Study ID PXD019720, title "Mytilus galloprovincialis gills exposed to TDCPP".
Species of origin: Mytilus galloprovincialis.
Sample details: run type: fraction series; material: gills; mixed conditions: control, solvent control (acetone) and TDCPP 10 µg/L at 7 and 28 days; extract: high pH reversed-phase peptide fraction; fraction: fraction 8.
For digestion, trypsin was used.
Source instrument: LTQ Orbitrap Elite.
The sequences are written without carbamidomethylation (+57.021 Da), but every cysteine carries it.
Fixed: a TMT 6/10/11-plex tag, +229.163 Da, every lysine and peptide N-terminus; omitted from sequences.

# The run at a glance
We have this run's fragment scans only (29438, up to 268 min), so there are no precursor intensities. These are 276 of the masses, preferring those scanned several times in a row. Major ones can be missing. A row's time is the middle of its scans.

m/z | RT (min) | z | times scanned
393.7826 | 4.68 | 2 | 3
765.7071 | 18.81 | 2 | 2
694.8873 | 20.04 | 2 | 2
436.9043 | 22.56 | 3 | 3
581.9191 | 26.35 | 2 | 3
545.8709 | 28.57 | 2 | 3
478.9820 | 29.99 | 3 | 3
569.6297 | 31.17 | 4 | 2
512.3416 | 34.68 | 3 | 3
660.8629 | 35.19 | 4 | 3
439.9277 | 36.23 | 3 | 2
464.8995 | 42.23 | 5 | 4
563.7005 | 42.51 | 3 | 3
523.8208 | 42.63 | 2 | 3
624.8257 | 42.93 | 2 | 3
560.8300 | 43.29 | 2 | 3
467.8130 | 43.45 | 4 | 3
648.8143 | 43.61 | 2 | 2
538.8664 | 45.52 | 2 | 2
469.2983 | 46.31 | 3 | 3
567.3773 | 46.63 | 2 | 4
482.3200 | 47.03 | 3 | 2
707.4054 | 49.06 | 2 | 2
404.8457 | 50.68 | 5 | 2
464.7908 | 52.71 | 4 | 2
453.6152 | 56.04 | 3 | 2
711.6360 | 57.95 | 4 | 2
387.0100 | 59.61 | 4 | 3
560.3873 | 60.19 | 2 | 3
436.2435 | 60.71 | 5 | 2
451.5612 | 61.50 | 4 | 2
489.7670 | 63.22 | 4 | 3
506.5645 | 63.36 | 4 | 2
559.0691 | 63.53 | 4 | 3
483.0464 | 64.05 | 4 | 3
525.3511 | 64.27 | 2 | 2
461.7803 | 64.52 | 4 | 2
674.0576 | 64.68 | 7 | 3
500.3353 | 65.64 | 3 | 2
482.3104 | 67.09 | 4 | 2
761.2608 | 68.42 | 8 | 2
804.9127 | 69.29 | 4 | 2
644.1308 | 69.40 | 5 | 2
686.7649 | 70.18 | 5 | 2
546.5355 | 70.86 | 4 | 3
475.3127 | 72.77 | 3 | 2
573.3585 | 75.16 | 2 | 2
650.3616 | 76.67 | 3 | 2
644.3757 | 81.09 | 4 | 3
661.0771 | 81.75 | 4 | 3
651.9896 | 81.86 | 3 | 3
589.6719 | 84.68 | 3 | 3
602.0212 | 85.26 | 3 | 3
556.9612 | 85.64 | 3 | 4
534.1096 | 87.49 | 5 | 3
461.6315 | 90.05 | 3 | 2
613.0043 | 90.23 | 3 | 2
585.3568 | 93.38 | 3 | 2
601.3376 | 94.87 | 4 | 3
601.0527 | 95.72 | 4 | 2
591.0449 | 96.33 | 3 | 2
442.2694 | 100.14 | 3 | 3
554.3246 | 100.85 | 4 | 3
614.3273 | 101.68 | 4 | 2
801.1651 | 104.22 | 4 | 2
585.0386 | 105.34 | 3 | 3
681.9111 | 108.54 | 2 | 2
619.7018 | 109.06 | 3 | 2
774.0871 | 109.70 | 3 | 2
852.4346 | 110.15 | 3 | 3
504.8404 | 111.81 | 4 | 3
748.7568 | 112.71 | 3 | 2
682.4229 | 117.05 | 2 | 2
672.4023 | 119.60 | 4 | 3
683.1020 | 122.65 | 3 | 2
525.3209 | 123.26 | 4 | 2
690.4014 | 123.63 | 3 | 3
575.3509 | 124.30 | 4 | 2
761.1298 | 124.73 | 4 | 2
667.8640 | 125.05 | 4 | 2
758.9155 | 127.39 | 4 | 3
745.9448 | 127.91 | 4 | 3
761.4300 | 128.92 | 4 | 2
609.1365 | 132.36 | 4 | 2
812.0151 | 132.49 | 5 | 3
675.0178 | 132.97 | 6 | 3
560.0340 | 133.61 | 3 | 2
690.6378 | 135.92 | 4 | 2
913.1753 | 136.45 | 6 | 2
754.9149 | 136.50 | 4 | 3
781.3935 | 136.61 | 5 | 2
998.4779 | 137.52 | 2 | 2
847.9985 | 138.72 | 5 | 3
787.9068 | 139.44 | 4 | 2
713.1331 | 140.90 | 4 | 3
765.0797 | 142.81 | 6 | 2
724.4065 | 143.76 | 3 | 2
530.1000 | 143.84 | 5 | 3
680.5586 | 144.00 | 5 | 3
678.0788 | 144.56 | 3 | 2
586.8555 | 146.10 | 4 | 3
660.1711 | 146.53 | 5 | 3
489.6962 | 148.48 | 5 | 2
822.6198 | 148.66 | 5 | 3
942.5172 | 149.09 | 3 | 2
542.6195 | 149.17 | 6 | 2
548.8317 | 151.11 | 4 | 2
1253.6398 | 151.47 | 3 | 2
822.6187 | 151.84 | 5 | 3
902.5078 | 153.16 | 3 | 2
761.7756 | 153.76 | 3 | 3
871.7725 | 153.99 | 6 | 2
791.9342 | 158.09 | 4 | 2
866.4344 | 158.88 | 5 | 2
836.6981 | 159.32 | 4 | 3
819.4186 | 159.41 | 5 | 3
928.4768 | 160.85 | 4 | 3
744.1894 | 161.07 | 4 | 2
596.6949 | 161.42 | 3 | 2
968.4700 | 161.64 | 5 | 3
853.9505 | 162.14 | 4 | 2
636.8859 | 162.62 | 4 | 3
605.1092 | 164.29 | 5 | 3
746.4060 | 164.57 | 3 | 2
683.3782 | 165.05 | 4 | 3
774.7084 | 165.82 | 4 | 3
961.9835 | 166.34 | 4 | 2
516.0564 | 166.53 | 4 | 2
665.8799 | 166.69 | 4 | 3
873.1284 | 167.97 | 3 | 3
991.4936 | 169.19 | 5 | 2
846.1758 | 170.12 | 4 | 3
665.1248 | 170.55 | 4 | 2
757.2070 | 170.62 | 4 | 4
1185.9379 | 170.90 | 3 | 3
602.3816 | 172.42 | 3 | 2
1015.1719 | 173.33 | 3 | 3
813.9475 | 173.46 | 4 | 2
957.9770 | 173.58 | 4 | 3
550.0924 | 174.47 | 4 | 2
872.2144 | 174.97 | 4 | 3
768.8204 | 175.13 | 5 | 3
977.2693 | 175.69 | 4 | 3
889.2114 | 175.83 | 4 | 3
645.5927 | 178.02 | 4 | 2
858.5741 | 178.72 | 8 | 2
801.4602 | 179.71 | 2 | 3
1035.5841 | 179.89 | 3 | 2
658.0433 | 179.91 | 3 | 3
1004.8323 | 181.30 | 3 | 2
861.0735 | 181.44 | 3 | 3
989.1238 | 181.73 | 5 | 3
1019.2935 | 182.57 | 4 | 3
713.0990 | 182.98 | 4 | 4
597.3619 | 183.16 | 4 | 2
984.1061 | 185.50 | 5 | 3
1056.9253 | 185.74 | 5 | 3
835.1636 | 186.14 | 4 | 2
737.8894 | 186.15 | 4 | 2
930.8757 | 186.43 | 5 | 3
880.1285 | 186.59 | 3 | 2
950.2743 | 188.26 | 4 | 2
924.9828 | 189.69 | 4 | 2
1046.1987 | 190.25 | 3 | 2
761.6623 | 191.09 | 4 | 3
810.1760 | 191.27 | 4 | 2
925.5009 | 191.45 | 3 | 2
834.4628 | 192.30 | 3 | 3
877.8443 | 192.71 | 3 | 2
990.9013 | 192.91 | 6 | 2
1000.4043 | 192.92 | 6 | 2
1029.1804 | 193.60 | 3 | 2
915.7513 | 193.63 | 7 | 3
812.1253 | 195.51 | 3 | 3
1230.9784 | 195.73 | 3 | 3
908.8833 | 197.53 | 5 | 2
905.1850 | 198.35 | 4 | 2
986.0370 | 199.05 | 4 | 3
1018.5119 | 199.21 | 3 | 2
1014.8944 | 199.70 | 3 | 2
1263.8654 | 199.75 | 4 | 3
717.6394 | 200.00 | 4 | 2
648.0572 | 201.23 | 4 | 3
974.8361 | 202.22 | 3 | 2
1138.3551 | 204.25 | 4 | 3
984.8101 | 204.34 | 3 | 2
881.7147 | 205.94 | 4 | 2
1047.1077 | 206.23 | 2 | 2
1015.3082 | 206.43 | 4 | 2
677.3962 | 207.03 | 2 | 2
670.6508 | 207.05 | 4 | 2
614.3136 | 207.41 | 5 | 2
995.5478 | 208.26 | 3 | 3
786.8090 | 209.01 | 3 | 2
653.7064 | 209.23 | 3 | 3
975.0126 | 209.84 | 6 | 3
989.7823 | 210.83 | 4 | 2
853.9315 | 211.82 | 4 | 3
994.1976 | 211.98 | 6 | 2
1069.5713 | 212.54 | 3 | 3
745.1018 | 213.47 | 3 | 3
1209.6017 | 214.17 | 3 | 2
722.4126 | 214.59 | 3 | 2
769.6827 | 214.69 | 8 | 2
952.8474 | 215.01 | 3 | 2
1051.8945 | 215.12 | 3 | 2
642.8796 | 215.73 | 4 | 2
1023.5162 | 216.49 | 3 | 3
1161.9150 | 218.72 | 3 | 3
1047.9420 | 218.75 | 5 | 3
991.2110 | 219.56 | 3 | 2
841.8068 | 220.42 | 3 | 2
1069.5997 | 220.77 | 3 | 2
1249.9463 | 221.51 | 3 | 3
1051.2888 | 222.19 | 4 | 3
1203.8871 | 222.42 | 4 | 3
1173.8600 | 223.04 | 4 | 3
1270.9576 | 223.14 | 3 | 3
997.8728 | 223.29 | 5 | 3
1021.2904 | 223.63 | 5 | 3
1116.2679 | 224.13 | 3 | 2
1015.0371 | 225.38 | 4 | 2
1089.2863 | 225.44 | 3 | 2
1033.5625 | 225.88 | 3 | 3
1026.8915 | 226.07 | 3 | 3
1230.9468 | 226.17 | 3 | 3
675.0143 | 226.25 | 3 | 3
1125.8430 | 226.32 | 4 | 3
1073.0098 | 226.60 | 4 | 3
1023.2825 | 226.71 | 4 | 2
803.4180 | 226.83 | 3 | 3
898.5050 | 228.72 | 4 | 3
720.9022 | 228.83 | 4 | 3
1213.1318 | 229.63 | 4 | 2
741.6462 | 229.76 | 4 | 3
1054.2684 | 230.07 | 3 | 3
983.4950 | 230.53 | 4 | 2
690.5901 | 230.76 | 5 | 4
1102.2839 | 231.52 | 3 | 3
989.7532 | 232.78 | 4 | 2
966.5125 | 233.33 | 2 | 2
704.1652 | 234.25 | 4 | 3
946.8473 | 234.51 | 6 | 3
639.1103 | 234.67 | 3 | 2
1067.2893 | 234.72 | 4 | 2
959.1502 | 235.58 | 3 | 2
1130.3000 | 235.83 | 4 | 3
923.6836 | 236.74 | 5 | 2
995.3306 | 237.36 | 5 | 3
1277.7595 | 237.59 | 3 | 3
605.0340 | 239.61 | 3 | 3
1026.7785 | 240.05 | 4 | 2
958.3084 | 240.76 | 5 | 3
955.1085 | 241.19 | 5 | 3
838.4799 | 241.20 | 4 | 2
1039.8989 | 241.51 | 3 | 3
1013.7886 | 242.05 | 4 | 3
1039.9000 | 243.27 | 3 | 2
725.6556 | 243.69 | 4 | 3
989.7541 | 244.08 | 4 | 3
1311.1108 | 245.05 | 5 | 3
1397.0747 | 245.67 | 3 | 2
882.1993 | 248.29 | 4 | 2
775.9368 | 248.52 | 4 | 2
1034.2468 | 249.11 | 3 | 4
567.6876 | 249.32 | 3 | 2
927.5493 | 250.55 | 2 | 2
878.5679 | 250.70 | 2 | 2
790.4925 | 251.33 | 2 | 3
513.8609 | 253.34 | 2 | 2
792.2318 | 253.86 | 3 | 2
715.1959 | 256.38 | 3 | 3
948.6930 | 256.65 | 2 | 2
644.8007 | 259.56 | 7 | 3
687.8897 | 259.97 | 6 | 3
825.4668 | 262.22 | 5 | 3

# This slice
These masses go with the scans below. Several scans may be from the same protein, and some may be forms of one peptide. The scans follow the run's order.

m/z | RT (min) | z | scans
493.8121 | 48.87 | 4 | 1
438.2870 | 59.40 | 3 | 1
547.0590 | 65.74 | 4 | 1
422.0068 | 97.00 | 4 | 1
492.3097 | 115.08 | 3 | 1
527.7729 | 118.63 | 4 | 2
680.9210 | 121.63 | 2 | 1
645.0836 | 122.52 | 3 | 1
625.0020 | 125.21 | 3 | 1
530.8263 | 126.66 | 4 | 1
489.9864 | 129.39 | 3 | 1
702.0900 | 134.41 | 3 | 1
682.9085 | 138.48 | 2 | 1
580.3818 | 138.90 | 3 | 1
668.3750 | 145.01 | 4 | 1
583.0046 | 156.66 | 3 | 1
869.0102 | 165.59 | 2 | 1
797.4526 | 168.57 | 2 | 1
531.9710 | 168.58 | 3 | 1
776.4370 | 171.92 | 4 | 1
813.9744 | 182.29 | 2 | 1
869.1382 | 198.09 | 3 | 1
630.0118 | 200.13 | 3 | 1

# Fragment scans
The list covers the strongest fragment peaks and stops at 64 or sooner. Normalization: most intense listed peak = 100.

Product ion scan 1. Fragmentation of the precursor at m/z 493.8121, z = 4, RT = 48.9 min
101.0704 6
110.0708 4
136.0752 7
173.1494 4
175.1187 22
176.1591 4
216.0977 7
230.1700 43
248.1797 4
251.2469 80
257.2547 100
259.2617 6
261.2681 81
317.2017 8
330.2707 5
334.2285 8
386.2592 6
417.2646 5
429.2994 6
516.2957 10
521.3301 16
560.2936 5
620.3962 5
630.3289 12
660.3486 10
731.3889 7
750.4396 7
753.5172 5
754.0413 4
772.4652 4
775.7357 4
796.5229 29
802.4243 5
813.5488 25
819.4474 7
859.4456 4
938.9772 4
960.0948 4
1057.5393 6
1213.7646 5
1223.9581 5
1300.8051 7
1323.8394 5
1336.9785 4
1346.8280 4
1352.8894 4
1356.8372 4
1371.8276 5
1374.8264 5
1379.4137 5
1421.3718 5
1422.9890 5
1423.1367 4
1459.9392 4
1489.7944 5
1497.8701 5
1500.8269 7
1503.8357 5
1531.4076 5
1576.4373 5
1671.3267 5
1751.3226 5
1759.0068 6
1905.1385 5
Likeliest peptide: SQASGAAKPAIKR - 99%
Marked peaks: 230.17: tag ion; 796.52: y5-NH3; 813.55: y5; 175.12: y1; 660.35: b5; 516.30: b3; 317.20: b1; 731.39: b6; 101.07: imm. Q; 417.26: a2; 802.42: b7

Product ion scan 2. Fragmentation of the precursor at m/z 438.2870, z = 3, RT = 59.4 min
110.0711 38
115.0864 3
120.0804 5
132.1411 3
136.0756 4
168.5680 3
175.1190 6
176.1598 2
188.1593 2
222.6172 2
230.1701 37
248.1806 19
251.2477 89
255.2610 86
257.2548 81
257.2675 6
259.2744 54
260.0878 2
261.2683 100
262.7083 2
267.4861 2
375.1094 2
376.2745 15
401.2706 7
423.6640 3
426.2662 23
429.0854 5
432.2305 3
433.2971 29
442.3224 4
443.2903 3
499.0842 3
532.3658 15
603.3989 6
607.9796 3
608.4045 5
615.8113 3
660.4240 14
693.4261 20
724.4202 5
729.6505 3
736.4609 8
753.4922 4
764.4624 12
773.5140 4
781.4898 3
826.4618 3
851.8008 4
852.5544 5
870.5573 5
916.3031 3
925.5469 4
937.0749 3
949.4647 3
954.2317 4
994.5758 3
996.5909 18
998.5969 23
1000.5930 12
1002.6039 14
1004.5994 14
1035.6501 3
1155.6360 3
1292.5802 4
Likeliest peptide: GRPLGAVGK - 99%
Marked peaks: 230.17: tag ion; 433.30: y2; 426.27: b2-NH3; 693.43: b5-NH3; 376.27: y1; 532.37: y3; 660.42: y5; 764.46: b6-NH3; 603.40: y4; 870.56: y7; 773.51: y6; 753.49: a6; 781.49: b6; 443.29: b2

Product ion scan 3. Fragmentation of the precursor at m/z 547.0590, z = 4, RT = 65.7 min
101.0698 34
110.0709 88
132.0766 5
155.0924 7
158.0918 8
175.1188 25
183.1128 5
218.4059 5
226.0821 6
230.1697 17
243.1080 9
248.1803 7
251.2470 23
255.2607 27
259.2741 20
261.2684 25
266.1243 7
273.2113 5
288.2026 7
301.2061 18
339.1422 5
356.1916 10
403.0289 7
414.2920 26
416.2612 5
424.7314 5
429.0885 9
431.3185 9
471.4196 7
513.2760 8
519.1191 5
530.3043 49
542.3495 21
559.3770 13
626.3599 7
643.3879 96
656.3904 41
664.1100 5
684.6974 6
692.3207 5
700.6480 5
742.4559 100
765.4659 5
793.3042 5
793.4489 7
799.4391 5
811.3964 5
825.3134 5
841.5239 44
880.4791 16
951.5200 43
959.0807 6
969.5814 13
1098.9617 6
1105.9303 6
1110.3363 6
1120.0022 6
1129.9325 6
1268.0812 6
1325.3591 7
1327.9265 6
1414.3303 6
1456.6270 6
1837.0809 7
Likeliest peptide: ALQNHSAHQQVVLNQLR - 99%
Marked peaks: 742.46: y6; 643.39: y5; 110.07: imm. H; 530.30: y4; 841.52: y7; 951.52: b7; 656.39: b4; 101.07: imm. Q; 414.29: b2; 175.12: y1; 542.35: b3; 301.21: b1; 230.17: tag ion; 880.48: b6; 969.58: y8; 356.19: int(LQN); 243.11: int(QN); 513.28: y4-NH3; 158.09: y1-NH3; 793.45: b5; 266.12: int(HQ); 626.36: y5-NH3; 288.20: y2; 416.26: y3; 273.21: a1; 339.14: int(NHS)

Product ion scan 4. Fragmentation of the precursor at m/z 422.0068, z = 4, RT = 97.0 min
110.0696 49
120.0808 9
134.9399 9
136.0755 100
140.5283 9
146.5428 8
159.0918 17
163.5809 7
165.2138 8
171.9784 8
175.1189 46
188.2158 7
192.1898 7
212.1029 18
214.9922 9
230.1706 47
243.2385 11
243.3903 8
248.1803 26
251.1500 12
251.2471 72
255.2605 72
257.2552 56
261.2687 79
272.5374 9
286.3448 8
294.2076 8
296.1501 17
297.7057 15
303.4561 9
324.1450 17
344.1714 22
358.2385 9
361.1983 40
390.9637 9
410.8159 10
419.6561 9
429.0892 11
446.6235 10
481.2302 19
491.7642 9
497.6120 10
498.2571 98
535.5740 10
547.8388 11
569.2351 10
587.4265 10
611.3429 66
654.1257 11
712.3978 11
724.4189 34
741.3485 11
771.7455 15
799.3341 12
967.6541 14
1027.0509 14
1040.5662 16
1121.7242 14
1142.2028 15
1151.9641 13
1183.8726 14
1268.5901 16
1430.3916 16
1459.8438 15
Likeliest peptide: KPNYLLHWR - 99%
Marked peaks: 136.08: imm. Y; 498.26: y3; 611.34: y4; 110.07: imm. H; 230.17: tag ion; 175.12: y1; 361.20: y2; 724.42: y5; 344.17: y2-NH3; 481.23: y3-NH3; 159.09: imm. W; 587.43: b1

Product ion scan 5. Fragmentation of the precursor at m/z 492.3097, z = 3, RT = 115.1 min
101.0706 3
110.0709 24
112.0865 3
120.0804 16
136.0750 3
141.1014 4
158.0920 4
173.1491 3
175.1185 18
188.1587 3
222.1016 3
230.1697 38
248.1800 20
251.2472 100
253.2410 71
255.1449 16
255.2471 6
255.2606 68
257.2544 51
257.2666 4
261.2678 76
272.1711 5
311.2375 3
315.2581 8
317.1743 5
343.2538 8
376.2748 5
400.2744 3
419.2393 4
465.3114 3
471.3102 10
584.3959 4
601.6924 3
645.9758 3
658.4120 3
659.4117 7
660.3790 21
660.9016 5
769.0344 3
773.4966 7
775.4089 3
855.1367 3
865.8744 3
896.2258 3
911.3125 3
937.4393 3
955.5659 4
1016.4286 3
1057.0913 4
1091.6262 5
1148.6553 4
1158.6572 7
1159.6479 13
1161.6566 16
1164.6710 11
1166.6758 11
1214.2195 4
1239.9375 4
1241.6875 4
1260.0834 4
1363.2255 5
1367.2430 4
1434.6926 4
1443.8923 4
Likeliest peptide: LKDLQFPR - 90%
Marked peaks: 230.17: tag ion; 660.38: y5; 175.12: y1; 120.08: imm. F; 255.14: y2-NH3; 343.25: b1; 315.26: a1; 272.17: y2; 158.09: y1-NH3; 419.24: y3; 112.09: imm. R-NH3; 101.07: imm. Q; 775.41: y6

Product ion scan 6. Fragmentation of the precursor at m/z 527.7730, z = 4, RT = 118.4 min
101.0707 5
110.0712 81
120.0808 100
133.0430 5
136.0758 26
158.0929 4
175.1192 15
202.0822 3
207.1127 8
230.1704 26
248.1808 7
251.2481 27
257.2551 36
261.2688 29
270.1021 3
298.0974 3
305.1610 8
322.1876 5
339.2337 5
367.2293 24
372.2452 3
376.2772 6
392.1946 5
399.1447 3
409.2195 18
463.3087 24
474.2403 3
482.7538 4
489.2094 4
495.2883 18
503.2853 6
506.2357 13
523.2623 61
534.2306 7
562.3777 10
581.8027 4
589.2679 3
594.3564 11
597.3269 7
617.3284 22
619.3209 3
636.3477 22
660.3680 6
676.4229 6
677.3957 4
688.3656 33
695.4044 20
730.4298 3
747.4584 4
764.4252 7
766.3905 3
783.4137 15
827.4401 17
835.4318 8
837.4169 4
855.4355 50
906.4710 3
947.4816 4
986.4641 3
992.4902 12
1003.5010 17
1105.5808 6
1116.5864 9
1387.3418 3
Likeliest peptide: HQVTCHLGYFLNSFR - 99%
Marked peaks: 120.08: imm. F; 110.07: imm. H; 523.26: y4; 855.44: b5; 230.17: tag ion; 136.08: imm. Y; 367.23: b1; 636.35: y5; 695.40: b4; 495.29: b2; 409.22: y3; 827.44: a5; 1003.50: y8; 175.12: y1; 783.41: y6; 506.24: y4-NH3; 992.49: b6; 594.36: b3; 1116.59: y9; 305.16: y2-NH3; 1105.58: b7; 101.07: imm. Q; 133.04: imm. C(cam); 392.19: y3-NH3; 339.23: a1; 322.19: y2; 837.42: b5-H2O; 489.21: int(QVTC); 158.09: y1-NH3; 581.80: b8(2+); 677.40: b4-H2O; 619.32: y5-NH3; 202.08: int(NS); 270.10: int(CH-CO); 399.14: int(TCH); 298.10: int(CH); 766.39: y6-NH3

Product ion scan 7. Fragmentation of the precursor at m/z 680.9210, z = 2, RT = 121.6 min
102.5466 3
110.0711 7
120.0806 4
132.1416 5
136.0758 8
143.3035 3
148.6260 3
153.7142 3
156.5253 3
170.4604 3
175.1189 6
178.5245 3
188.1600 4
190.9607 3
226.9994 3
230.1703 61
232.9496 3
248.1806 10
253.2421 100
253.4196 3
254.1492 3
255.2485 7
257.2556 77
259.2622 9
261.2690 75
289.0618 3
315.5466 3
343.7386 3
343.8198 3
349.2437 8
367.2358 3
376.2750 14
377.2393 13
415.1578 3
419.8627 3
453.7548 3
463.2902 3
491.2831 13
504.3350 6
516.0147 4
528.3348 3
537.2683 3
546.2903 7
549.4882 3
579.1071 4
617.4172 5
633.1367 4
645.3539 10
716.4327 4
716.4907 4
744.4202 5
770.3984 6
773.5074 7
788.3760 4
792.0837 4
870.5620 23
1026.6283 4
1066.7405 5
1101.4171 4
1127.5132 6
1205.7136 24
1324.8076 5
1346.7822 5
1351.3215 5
Likeliest peptide: FNPGVLQK - 99%
Marked peaks: 230.17: tag ion; 870.56: y6; 376.28: y1; 377.24: b1; 491.28: b2; 645.35: b4; 349.24: a1; 773.51: y5; 504.34: y2; 744.42: b5; 617.42: y3; 120.08: imm. F; 716.43: a5; 716.49: y4; 463.29: a2

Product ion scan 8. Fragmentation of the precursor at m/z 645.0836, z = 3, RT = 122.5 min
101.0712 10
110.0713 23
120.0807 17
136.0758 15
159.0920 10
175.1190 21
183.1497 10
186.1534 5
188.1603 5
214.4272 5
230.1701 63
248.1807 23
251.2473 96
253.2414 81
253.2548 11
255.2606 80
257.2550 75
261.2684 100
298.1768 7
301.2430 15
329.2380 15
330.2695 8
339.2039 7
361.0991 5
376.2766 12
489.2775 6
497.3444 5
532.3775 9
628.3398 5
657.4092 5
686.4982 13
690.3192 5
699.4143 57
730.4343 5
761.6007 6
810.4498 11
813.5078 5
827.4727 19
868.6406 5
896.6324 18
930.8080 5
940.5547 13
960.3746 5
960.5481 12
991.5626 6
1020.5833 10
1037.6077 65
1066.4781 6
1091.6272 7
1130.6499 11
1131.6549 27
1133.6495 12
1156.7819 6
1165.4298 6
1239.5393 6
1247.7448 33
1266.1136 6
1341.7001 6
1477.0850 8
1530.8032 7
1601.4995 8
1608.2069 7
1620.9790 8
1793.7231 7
Likeliest peptide: VKPLPIQPLSVQR - 99%
Marked peaks: 1037.61: y9; 230.17: tag ion; 699.41: y6; 1247.74: y11; 175.12: y1; 827.47: y7; 896.63: b4; 329.24: b1; 301.24: a1; 940.55: y8; 686.50: b2; 810.45: y7-NH3; 101.07: imm. Q; 1020.58: y9-NH3; 339.20: int(PIQ); 298.18: int(PLS); 489.28: y4; 868.64: a4; 497.34: b5(2+)

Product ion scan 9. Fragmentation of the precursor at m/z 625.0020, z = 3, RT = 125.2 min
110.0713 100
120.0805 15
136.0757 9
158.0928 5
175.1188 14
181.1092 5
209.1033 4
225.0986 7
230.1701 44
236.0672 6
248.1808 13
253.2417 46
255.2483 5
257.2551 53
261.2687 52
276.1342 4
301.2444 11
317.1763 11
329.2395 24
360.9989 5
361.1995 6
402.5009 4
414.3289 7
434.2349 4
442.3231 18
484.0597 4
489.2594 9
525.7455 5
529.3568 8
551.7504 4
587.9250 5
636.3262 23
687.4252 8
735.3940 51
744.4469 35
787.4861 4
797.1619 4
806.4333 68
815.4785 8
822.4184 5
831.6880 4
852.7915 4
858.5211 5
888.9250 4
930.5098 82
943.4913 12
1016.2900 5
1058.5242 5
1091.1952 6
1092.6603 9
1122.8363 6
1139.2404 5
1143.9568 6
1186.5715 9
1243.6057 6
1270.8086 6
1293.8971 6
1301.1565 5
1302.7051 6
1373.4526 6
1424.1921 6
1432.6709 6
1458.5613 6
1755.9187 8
Likeliest peptide: VISTGGADHAVFQWR - 99%
Marked peaks: 110.07: imm. H; 930.51: b8; 806.43: y6; 735.39: y5; 230.17: tag ion; 744.45: b6; 329.24: b1; 636.33: y4; 442.32: b2; 120.08: imm. F; 175.12: y1; 943.49: y7; 301.24: a1; 489.26: y3; 1186.57: y10; 815.48: b7; 529.36: b3; 687.43: b5; 414.33: a2; 1243.61: y11; 361.20: y2; 1058.52: y8; 158.09: y1-NH3; 181.11: int(HA-CO); 209.10: int(HA); 276.13: int(FQ); 787.49: a7

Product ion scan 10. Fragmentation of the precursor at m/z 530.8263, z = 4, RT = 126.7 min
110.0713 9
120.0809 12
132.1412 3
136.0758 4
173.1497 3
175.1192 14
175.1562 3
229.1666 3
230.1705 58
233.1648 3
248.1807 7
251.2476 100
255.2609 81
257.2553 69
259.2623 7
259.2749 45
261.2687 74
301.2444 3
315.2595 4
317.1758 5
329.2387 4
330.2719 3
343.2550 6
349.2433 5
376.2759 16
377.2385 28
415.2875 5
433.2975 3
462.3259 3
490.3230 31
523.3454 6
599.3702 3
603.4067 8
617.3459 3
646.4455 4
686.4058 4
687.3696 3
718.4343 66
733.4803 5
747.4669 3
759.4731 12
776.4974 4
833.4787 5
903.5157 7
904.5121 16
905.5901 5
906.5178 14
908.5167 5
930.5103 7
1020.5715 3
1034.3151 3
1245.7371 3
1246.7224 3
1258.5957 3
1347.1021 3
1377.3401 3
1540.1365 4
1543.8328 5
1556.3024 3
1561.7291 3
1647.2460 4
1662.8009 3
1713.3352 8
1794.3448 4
Likeliest peptide: FLIDPDGKPFKR - 95%
Marked peaks: 718.43: b4; 230.17: tag ion; 490.32: b2; 377.24: b1; 175.12: y1; 120.08: imm. F; 759.47: y4-NH3; 603.41: b3; 930.51: b6; 349.24: a1; 776.50: y4; 462.33: a2

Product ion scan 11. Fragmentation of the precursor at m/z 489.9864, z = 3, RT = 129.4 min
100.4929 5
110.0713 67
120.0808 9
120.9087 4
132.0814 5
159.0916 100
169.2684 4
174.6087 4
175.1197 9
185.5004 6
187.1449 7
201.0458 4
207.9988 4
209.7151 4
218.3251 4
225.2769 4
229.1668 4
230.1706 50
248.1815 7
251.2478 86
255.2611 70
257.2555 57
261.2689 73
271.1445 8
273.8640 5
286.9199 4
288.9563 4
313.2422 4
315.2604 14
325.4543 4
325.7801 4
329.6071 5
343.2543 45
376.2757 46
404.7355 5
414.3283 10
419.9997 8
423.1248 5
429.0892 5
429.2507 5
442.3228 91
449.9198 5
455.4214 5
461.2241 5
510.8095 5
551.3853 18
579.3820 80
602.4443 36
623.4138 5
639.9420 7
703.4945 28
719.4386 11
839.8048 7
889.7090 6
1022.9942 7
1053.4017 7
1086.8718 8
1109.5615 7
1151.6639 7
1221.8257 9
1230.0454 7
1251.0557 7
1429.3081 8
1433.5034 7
Likeliest peptide: IVHWTIIK - 80%
Marked peaks: 159.09: imm. W; 442.32: b2; 579.38: b3; 110.07: imm. H; 230.17: tag ion; 376.28: y1; 343.25: b1; 602.44: y3; 703.49: y4; 551.39: a3; 315.26: a1; 414.33: a2

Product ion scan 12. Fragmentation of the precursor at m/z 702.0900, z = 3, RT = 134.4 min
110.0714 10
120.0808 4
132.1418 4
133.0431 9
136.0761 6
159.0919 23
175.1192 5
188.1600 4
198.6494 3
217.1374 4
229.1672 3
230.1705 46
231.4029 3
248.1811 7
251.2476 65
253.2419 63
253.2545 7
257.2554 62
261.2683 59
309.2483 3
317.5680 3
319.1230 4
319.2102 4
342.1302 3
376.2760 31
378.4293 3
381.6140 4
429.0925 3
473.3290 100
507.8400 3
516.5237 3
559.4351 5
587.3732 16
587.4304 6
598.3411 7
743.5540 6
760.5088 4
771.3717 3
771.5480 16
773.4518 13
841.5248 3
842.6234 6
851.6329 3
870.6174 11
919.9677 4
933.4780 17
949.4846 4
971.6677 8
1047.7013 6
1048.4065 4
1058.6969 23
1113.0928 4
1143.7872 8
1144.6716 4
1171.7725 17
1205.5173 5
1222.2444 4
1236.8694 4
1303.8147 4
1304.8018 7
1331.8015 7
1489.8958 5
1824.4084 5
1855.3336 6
Likeliest peptide: KLAVTSLCWNPK - 99%
Marked peaks: 473.33: y2; 230.17: tag ion; 376.28: y1; 1058.70: b6; 159.09: imm. W; 933.48: y5; 1171.77: b7; 587.37: y3; 771.55: b3; 773.45: y4; 870.62: b4; 133.04: imm. C(cam); 971.67: b5; 1143.79: a7; 1331.80: b8; 587.43: b1; 743.55: a3; 842.62: a4; 559.44: a1; 1303.81: a8

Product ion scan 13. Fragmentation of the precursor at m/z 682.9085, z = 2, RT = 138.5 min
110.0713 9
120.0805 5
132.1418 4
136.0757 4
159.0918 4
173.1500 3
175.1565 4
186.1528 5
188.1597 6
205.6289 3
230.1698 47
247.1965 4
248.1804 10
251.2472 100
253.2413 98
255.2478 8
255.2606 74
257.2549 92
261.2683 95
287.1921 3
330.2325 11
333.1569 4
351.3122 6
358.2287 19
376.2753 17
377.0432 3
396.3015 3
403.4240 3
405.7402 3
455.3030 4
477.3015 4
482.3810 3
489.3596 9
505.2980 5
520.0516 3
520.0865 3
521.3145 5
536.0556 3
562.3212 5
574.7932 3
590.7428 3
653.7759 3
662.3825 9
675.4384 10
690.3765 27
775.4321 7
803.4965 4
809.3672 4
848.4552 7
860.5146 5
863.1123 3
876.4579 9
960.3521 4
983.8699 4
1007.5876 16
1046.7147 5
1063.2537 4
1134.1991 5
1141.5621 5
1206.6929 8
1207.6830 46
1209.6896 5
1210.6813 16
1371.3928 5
Likeliest peptide: QFGQWLK - 99%
Marked peaks: 230.17: tag ion; 690.38: b4; 358.23: b1; 376.28: y1; 1007.59: y6; 330.23: a1; 675.44: y3; 489.36: y2; 662.38: a4; 876.46: b5; 505.30: b2; 860.51: y5; 120.08: imm. F; 562.32: b3; 803.50: y4; 159.09: imm. W; 477.30: a2

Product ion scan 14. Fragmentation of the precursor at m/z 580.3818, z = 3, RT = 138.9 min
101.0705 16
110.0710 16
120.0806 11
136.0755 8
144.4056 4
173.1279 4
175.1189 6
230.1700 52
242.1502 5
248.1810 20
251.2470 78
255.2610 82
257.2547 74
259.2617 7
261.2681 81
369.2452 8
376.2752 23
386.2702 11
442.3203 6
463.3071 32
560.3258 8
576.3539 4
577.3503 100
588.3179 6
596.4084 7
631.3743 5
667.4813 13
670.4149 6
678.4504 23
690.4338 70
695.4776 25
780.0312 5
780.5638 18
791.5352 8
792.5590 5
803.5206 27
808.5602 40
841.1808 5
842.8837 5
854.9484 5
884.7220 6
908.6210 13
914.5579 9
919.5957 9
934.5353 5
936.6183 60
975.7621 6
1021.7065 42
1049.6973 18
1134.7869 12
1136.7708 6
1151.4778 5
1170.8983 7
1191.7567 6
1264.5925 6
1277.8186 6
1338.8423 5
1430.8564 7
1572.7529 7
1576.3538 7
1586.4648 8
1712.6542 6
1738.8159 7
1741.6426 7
Likeliest peptide: RPLVLQLINSK - 99%
Marked peaks: 577.35: y3; 690.43: y4; 936.62: b6; 230.17: tag ion; 1021.71: a7; 808.56: b5; 463.31: y2; 803.52: y5; 695.48: b4; 678.45: b4-NH3; 376.28: y1; 780.56: a5; 1049.70: b7; 101.07: imm. Q; 908.62: a6; 667.48: a4; 386.27: b1; 919.60: b6-NH3; 914.56: y6-NH3; 791.54: b5-NH3; 560.33: y3-NH3; 596.41: b3

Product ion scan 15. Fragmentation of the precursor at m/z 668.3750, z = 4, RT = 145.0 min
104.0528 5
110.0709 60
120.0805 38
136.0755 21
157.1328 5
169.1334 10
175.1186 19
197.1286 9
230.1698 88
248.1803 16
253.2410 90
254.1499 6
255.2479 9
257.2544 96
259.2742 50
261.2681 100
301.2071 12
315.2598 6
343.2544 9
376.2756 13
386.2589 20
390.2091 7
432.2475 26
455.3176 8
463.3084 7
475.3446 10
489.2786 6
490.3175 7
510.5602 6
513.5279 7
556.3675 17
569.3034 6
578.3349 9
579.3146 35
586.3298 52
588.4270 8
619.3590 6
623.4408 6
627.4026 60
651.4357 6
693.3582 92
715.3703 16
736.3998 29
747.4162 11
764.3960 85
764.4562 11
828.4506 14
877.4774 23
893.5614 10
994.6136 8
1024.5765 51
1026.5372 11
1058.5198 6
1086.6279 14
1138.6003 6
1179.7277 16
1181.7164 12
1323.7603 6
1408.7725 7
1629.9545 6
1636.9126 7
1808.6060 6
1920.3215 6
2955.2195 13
Likeliest peptide: AMFNALNNSPKPVLEPVGASR - 99%
Marked peaks: 693.36: b4; 230.17: tag ion; 764.40: b5; 586.33: y6; 1024.58: y10; 120.08: imm. F; 579.31: b3; 736.40: a5; 432.25: b2; 877.48: b6; 175.12: y1; 715.37: y7; 828.45: y8; 301.21: b1; 893.56: int(PKPVLE); 390.21: y4; 254.15: int(PVG); 651.44: int(PKPV); 569.30: y6-NH3; 489.28: y5; 104.05: imm. M

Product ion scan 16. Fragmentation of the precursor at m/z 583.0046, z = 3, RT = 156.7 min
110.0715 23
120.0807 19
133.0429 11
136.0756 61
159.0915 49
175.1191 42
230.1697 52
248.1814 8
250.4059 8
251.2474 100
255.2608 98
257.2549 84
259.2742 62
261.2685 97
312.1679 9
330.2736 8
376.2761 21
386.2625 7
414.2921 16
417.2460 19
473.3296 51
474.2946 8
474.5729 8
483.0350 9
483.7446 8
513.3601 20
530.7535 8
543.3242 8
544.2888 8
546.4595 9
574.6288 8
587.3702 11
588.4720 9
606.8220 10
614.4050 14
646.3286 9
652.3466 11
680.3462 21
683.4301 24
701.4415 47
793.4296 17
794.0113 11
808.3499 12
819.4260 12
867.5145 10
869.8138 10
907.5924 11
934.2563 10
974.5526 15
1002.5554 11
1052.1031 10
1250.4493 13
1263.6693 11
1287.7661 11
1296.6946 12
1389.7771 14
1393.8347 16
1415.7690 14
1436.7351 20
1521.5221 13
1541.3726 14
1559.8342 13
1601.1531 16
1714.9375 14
Compared with scan 12, this peptide measures about 357.26 Da lighter. Shared peaks include scan 12's y1, y2 and y3. Shifted by that mass: that scan's b3 to 414.29 (b2 here), b4 to 513.36 (b3 here), b5 to 614.41 (b4 here), b6 to 701.44 (b5 here), b8 to 974.55 (b7 here).
Likeliest peptide: LAVTSLCWNPK - 99%
Marked peaks: 230.17: tag ion; 473.33: y2; 159.09: imm. W; 701.44: b5; 683.43: b5-H2O; 376.28: y1; 513.36: b3; 414.29: b2; 974.55: b7; 614.41: b4; 133.04: imm. C(cam); 587.37: y3

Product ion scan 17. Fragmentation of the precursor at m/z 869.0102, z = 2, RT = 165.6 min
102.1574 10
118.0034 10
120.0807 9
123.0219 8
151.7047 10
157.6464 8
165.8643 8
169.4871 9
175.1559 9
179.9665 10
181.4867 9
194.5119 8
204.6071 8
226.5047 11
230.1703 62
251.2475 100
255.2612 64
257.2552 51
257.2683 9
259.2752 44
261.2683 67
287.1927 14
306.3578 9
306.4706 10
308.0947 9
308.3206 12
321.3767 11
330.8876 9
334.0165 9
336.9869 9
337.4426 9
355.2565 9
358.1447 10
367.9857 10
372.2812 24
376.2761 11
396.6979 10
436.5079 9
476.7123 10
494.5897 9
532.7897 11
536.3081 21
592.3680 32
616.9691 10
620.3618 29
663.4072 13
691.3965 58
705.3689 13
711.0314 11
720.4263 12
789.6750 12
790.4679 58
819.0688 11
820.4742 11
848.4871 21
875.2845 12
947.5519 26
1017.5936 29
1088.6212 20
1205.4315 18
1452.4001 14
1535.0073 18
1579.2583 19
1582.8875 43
Likeliest peptide: GIGYAVVQALCK - 99%
Marked peaks: 230.17: tag ion; 790.47: b6; 691.40: b5; 592.37: a4; 1017.59: b8; 620.36: b4; 947.55: y6; 372.28: a2; 536.31: y2; 848.49: y5; 1088.62: b9; 287.19: b1; 663.41: a5; 720.43: y4; 376.28: y1

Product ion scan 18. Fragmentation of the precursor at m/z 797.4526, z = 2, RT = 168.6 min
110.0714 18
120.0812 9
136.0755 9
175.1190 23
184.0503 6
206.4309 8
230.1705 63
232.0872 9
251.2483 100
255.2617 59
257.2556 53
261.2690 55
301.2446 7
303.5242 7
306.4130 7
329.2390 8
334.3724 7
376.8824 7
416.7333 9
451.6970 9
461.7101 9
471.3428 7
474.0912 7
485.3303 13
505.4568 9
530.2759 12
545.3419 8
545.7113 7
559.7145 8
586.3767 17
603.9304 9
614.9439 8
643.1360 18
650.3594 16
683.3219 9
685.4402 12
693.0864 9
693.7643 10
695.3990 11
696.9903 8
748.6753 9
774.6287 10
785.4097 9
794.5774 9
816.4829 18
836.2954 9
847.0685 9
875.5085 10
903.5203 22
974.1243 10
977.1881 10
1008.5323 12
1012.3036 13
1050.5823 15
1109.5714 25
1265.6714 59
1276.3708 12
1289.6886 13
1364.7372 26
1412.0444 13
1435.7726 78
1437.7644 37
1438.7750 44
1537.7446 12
Likeliest peptide: VGVTVMSFIQQR - 99%
Marked peaks: 230.17: tag ion; 1265.67: y11; 1109.57: y9; 175.12: y1; 903.52: b7; 816.48: b6; 586.38: b4; 1050.58: b8; 485.33: b3; 685.44: b5; 1008.53: y8; 120.08: imm. F; 329.24: b1; 301.24: a1

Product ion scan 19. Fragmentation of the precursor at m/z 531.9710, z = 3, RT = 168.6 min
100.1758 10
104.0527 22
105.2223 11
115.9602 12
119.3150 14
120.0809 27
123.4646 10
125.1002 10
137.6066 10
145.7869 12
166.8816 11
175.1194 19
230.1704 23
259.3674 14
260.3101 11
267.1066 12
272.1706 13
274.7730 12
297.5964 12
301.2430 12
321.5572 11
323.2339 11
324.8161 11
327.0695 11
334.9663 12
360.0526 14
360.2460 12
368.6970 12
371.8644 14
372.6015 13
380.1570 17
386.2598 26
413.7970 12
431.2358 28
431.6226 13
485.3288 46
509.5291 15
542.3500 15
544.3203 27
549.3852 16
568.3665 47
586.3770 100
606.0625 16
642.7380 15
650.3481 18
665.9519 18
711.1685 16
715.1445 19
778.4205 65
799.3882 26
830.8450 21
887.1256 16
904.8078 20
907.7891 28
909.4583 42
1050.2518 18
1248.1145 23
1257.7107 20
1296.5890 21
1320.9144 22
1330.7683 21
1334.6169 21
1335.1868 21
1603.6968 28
The same neutral mass as scan 18, at another charge and at about the same time. Recurring here: that scan's b3, b4 and y1.
Likeliest peptide: VGVTVMSFIQQR - 99%
Marked peaks: 586.38: b4; 778.42: y6; 568.37: b4-H2O; 485.33: b3; 909.46: y7; 431.24: y3; 120.08: imm. F; 544.32: y4; 386.26: b2; 230.17: tag ion; 104.05: imm. M; 175.12: y1; 301.24: a1

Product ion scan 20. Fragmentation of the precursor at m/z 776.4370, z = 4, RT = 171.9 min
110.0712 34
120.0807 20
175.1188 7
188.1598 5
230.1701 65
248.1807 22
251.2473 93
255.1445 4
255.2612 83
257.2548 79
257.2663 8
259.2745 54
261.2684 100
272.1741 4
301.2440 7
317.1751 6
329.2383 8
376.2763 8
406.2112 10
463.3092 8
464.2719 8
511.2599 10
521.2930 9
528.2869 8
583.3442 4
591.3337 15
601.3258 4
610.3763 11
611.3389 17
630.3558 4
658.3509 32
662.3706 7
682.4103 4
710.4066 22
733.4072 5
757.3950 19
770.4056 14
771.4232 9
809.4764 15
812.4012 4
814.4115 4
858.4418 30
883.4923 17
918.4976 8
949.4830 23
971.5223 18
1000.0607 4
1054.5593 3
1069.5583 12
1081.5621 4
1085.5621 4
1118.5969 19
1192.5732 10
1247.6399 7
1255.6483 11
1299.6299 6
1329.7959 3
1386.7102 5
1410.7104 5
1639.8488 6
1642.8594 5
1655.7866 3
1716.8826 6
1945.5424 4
Likeliest peptide: VFDAATDKPSKWWLCFSK - 99%
Marked peaks: 230.17: tag ion; 949.48: b7; 120.08: imm. F; 883.49: y5; 591.33: b3; 770.41: y4; 610.38: y3; 1255.65: y7; 463.31: y2; 329.24: b1; 376.28: y1; 662.37: b4; 301.24: a1; 733.41: b5

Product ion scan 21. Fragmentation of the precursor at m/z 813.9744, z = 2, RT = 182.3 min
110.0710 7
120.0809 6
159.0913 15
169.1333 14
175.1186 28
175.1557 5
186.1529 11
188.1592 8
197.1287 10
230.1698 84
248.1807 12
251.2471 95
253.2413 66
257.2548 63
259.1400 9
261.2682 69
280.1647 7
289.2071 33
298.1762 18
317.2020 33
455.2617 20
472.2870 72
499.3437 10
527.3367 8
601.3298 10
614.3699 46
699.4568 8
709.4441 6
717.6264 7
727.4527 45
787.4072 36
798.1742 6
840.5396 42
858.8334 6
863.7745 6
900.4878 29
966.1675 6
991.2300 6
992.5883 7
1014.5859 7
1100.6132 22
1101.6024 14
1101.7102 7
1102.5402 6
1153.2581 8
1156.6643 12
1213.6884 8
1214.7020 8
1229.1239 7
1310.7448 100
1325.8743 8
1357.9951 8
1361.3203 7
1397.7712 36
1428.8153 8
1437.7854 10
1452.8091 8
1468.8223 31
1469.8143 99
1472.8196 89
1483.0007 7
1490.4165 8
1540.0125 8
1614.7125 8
Likeliest peptide: SPLSIIWEPVTR - 99%
Marked peaks: 1310.74: y11; 230.17: tag ion; 472.29: y4; 614.37: b4; 727.45: b5; 840.54: b6; 787.41: y6; 289.21: a1; 317.20: b1; 900.49: y7; 175.12: y1; 1100.61: y9; 455.26: y4-NH3; 298.18: int(PLS); 159.09: imm. W; 601.33: y5; 499.34: a3; 259.14: y2-NH3; 699.46: a5; 527.34: b3; 1214.70: y10 13C; 1213.69: y10; 280.16: int(PLS-H2O); 709.44: b5-H2O

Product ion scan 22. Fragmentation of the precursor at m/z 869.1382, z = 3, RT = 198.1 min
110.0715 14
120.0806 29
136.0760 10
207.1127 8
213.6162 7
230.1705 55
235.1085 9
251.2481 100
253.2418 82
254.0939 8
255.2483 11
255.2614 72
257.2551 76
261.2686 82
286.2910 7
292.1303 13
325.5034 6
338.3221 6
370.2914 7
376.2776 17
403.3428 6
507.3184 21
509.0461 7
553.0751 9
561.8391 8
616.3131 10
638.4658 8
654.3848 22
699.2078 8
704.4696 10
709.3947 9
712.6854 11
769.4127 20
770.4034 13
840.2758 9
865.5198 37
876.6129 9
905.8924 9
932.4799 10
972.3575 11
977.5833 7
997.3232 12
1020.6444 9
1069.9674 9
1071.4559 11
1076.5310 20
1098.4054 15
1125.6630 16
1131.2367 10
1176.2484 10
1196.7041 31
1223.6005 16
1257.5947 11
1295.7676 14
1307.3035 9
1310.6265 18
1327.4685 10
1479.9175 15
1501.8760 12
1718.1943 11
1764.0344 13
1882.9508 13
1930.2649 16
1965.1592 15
Likeliest peptide: YKDLFAVSFGSYDFMK - 99%
Marked peaks: 230.17: tag ion; 865.52: b3; 1196.70: b6; 120.08: imm. F; 654.38: y3; 507.32: y2; 1076.53: y7; 769.41: y4; 1310.63: y9; 376.28: y1; 1223.60: y8; 1125.66: b5; 1295.77: b7; 292.13: int(SFG); 136.08: imm. Y; 932.48: y5

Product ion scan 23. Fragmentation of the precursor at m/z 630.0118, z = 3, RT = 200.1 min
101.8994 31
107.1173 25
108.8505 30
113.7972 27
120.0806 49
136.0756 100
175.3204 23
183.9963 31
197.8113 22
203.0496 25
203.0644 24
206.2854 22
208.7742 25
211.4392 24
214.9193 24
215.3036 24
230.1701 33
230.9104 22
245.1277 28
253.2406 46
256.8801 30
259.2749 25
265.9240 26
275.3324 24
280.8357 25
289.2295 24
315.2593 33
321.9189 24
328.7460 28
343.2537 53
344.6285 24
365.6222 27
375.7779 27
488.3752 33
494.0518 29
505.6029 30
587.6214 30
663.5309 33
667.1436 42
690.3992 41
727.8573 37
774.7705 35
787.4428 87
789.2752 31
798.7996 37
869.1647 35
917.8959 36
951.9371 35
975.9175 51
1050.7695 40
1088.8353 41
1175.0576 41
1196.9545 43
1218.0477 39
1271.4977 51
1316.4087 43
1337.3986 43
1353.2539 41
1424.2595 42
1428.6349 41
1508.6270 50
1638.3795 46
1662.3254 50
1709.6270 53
Likeliest peptide: IPSYTYFPFTLGPR - 60%
Marked peaks: 136.08: imm. Y; 787.44: y7; 343.25: b1; 120.08: imm. F; 690.40: b4; 315.26: a1; 230.17: tag ion

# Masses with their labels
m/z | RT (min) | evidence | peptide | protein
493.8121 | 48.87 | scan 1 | SQASGAAKPAIKR | Uncharacterized protein (A0A8B6C5U0)
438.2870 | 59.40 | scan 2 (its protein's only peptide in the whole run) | GRPLGAVGK | Homeobox protein SIX2 (A0A8B6HCY9) (rests on one peptide)
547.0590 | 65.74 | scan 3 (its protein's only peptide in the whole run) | ALQNHSAHQQVVLNQLR | Golgin subfamily B member 1 (A0A8B6HSS0) (rests on one peptide)
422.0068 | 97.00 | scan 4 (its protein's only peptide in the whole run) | KPNYLLHWR | PBZ-type domain-containing protein (A0A8B6FST6) (rests on one peptide)
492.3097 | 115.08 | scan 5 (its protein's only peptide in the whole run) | LKDLQFPR | Uncharacterized protein (A0A8B6DN46) (rests on one peptide)
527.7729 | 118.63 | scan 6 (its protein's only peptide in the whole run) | HQVTCHLGYFLNSFR | a variant or close relative of Uncharacterized protein (A0A8B6GHG6) (rests on one peptide)
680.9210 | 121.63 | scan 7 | FNPGVLQK | alpha-L-fucosidase (A0A8B6FU21)
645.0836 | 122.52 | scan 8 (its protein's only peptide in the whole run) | VKPLPIQPLSVQR | dual-specificity kinase (A0A8B6G6K2) (rests on one peptide)
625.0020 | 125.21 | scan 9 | VISTGGADHAVFQWR | Echinoderm microtubule-associated protein-like 6 (A0A8B6BJR3)
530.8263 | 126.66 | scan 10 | FLIDPDGKPFKR | Glutathione peroxidase (F1DRM2)
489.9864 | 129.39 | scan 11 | IVHWTIIK (uncertain) | Dynein intermediate chain 1, axonemal (A0A8B6GJK9), if the peptide is right
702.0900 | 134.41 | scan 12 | KLAVTSLCWNPK | Dynein intermediate chain 1, axonemal (A0A8B6GJK9)
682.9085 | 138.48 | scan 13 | QFGQWLK | alpha-L-fucosidase (A0A8B6FU21)
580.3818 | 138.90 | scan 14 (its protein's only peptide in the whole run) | RPLVLQLINSK | dynamin GTPase (A0A8B6FL00) (rests on one peptide)
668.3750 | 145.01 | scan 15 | AMFNALNNSPKPVLEPVGASR | Ribosomal protein S6 kinase (A0A8B6C8G8)
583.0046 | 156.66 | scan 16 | LAVTSLCWNPK | Dynein intermediate chain 1, axonemal (A0A8B6GJK9)
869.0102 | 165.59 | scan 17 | GIGYAVVQALCK | carbonyl reductase (NADPH) (A0A8B6FN73)
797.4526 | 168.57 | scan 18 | VGVTVMSFIQQR | carbonyl reductase (NADPH) (A0A8B6FN73)
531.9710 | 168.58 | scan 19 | VGVTVMSFIQQR | carbonyl reductase (NADPH) (A0A8B6FN73)
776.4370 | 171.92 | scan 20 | VFDAATDKPSKWWLCFSK | Actin related protein 2/3 complex, subunit 3 (A0A8B6CW29)
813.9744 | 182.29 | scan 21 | SPLSIIWEPVTR | Glutathione peroxidase (F1DRM2)
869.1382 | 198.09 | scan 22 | YKDLFAVSFGSYDFMK | Dynein intermediate chain 1, axonemal (A0A8B6GJK9)
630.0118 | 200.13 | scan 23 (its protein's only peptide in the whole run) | IPSYTYFPFTLGPR (uncertain) | Cholesterol 24-hydroxylase (A0A8B6GZJ7), if the peptide is right (rests on one peptide)

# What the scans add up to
- Scans 7 and 13: 2 peptides of alpha-L-fucosidase (MGAL_10B090595, A0A8B6FU21). These scans cover residues 160-167 and 234-240 of its 803 residues.
- Scans 10 and 21: 2 peptides of Glutathione peroxidase (F1DRM2). These scans cover residues 144-155 and 165-176 of its 199 residues.
- Scans 12, 16 and 22: 3 peptides of Dynein intermediate chain 1, axonemal (MGAL_10B006669, A0A8B6GJK9). These scans cover residues 328-355 of its 715 residues. Scan 11 may belong here too.
- Scans 17, 18 and 19: 2 peptides of carbonyl reductase (NADPH) (MGAL_10B091038, A0A8B6FN73). These scans cover residues 14-25 and 197-208 of its 275 residues.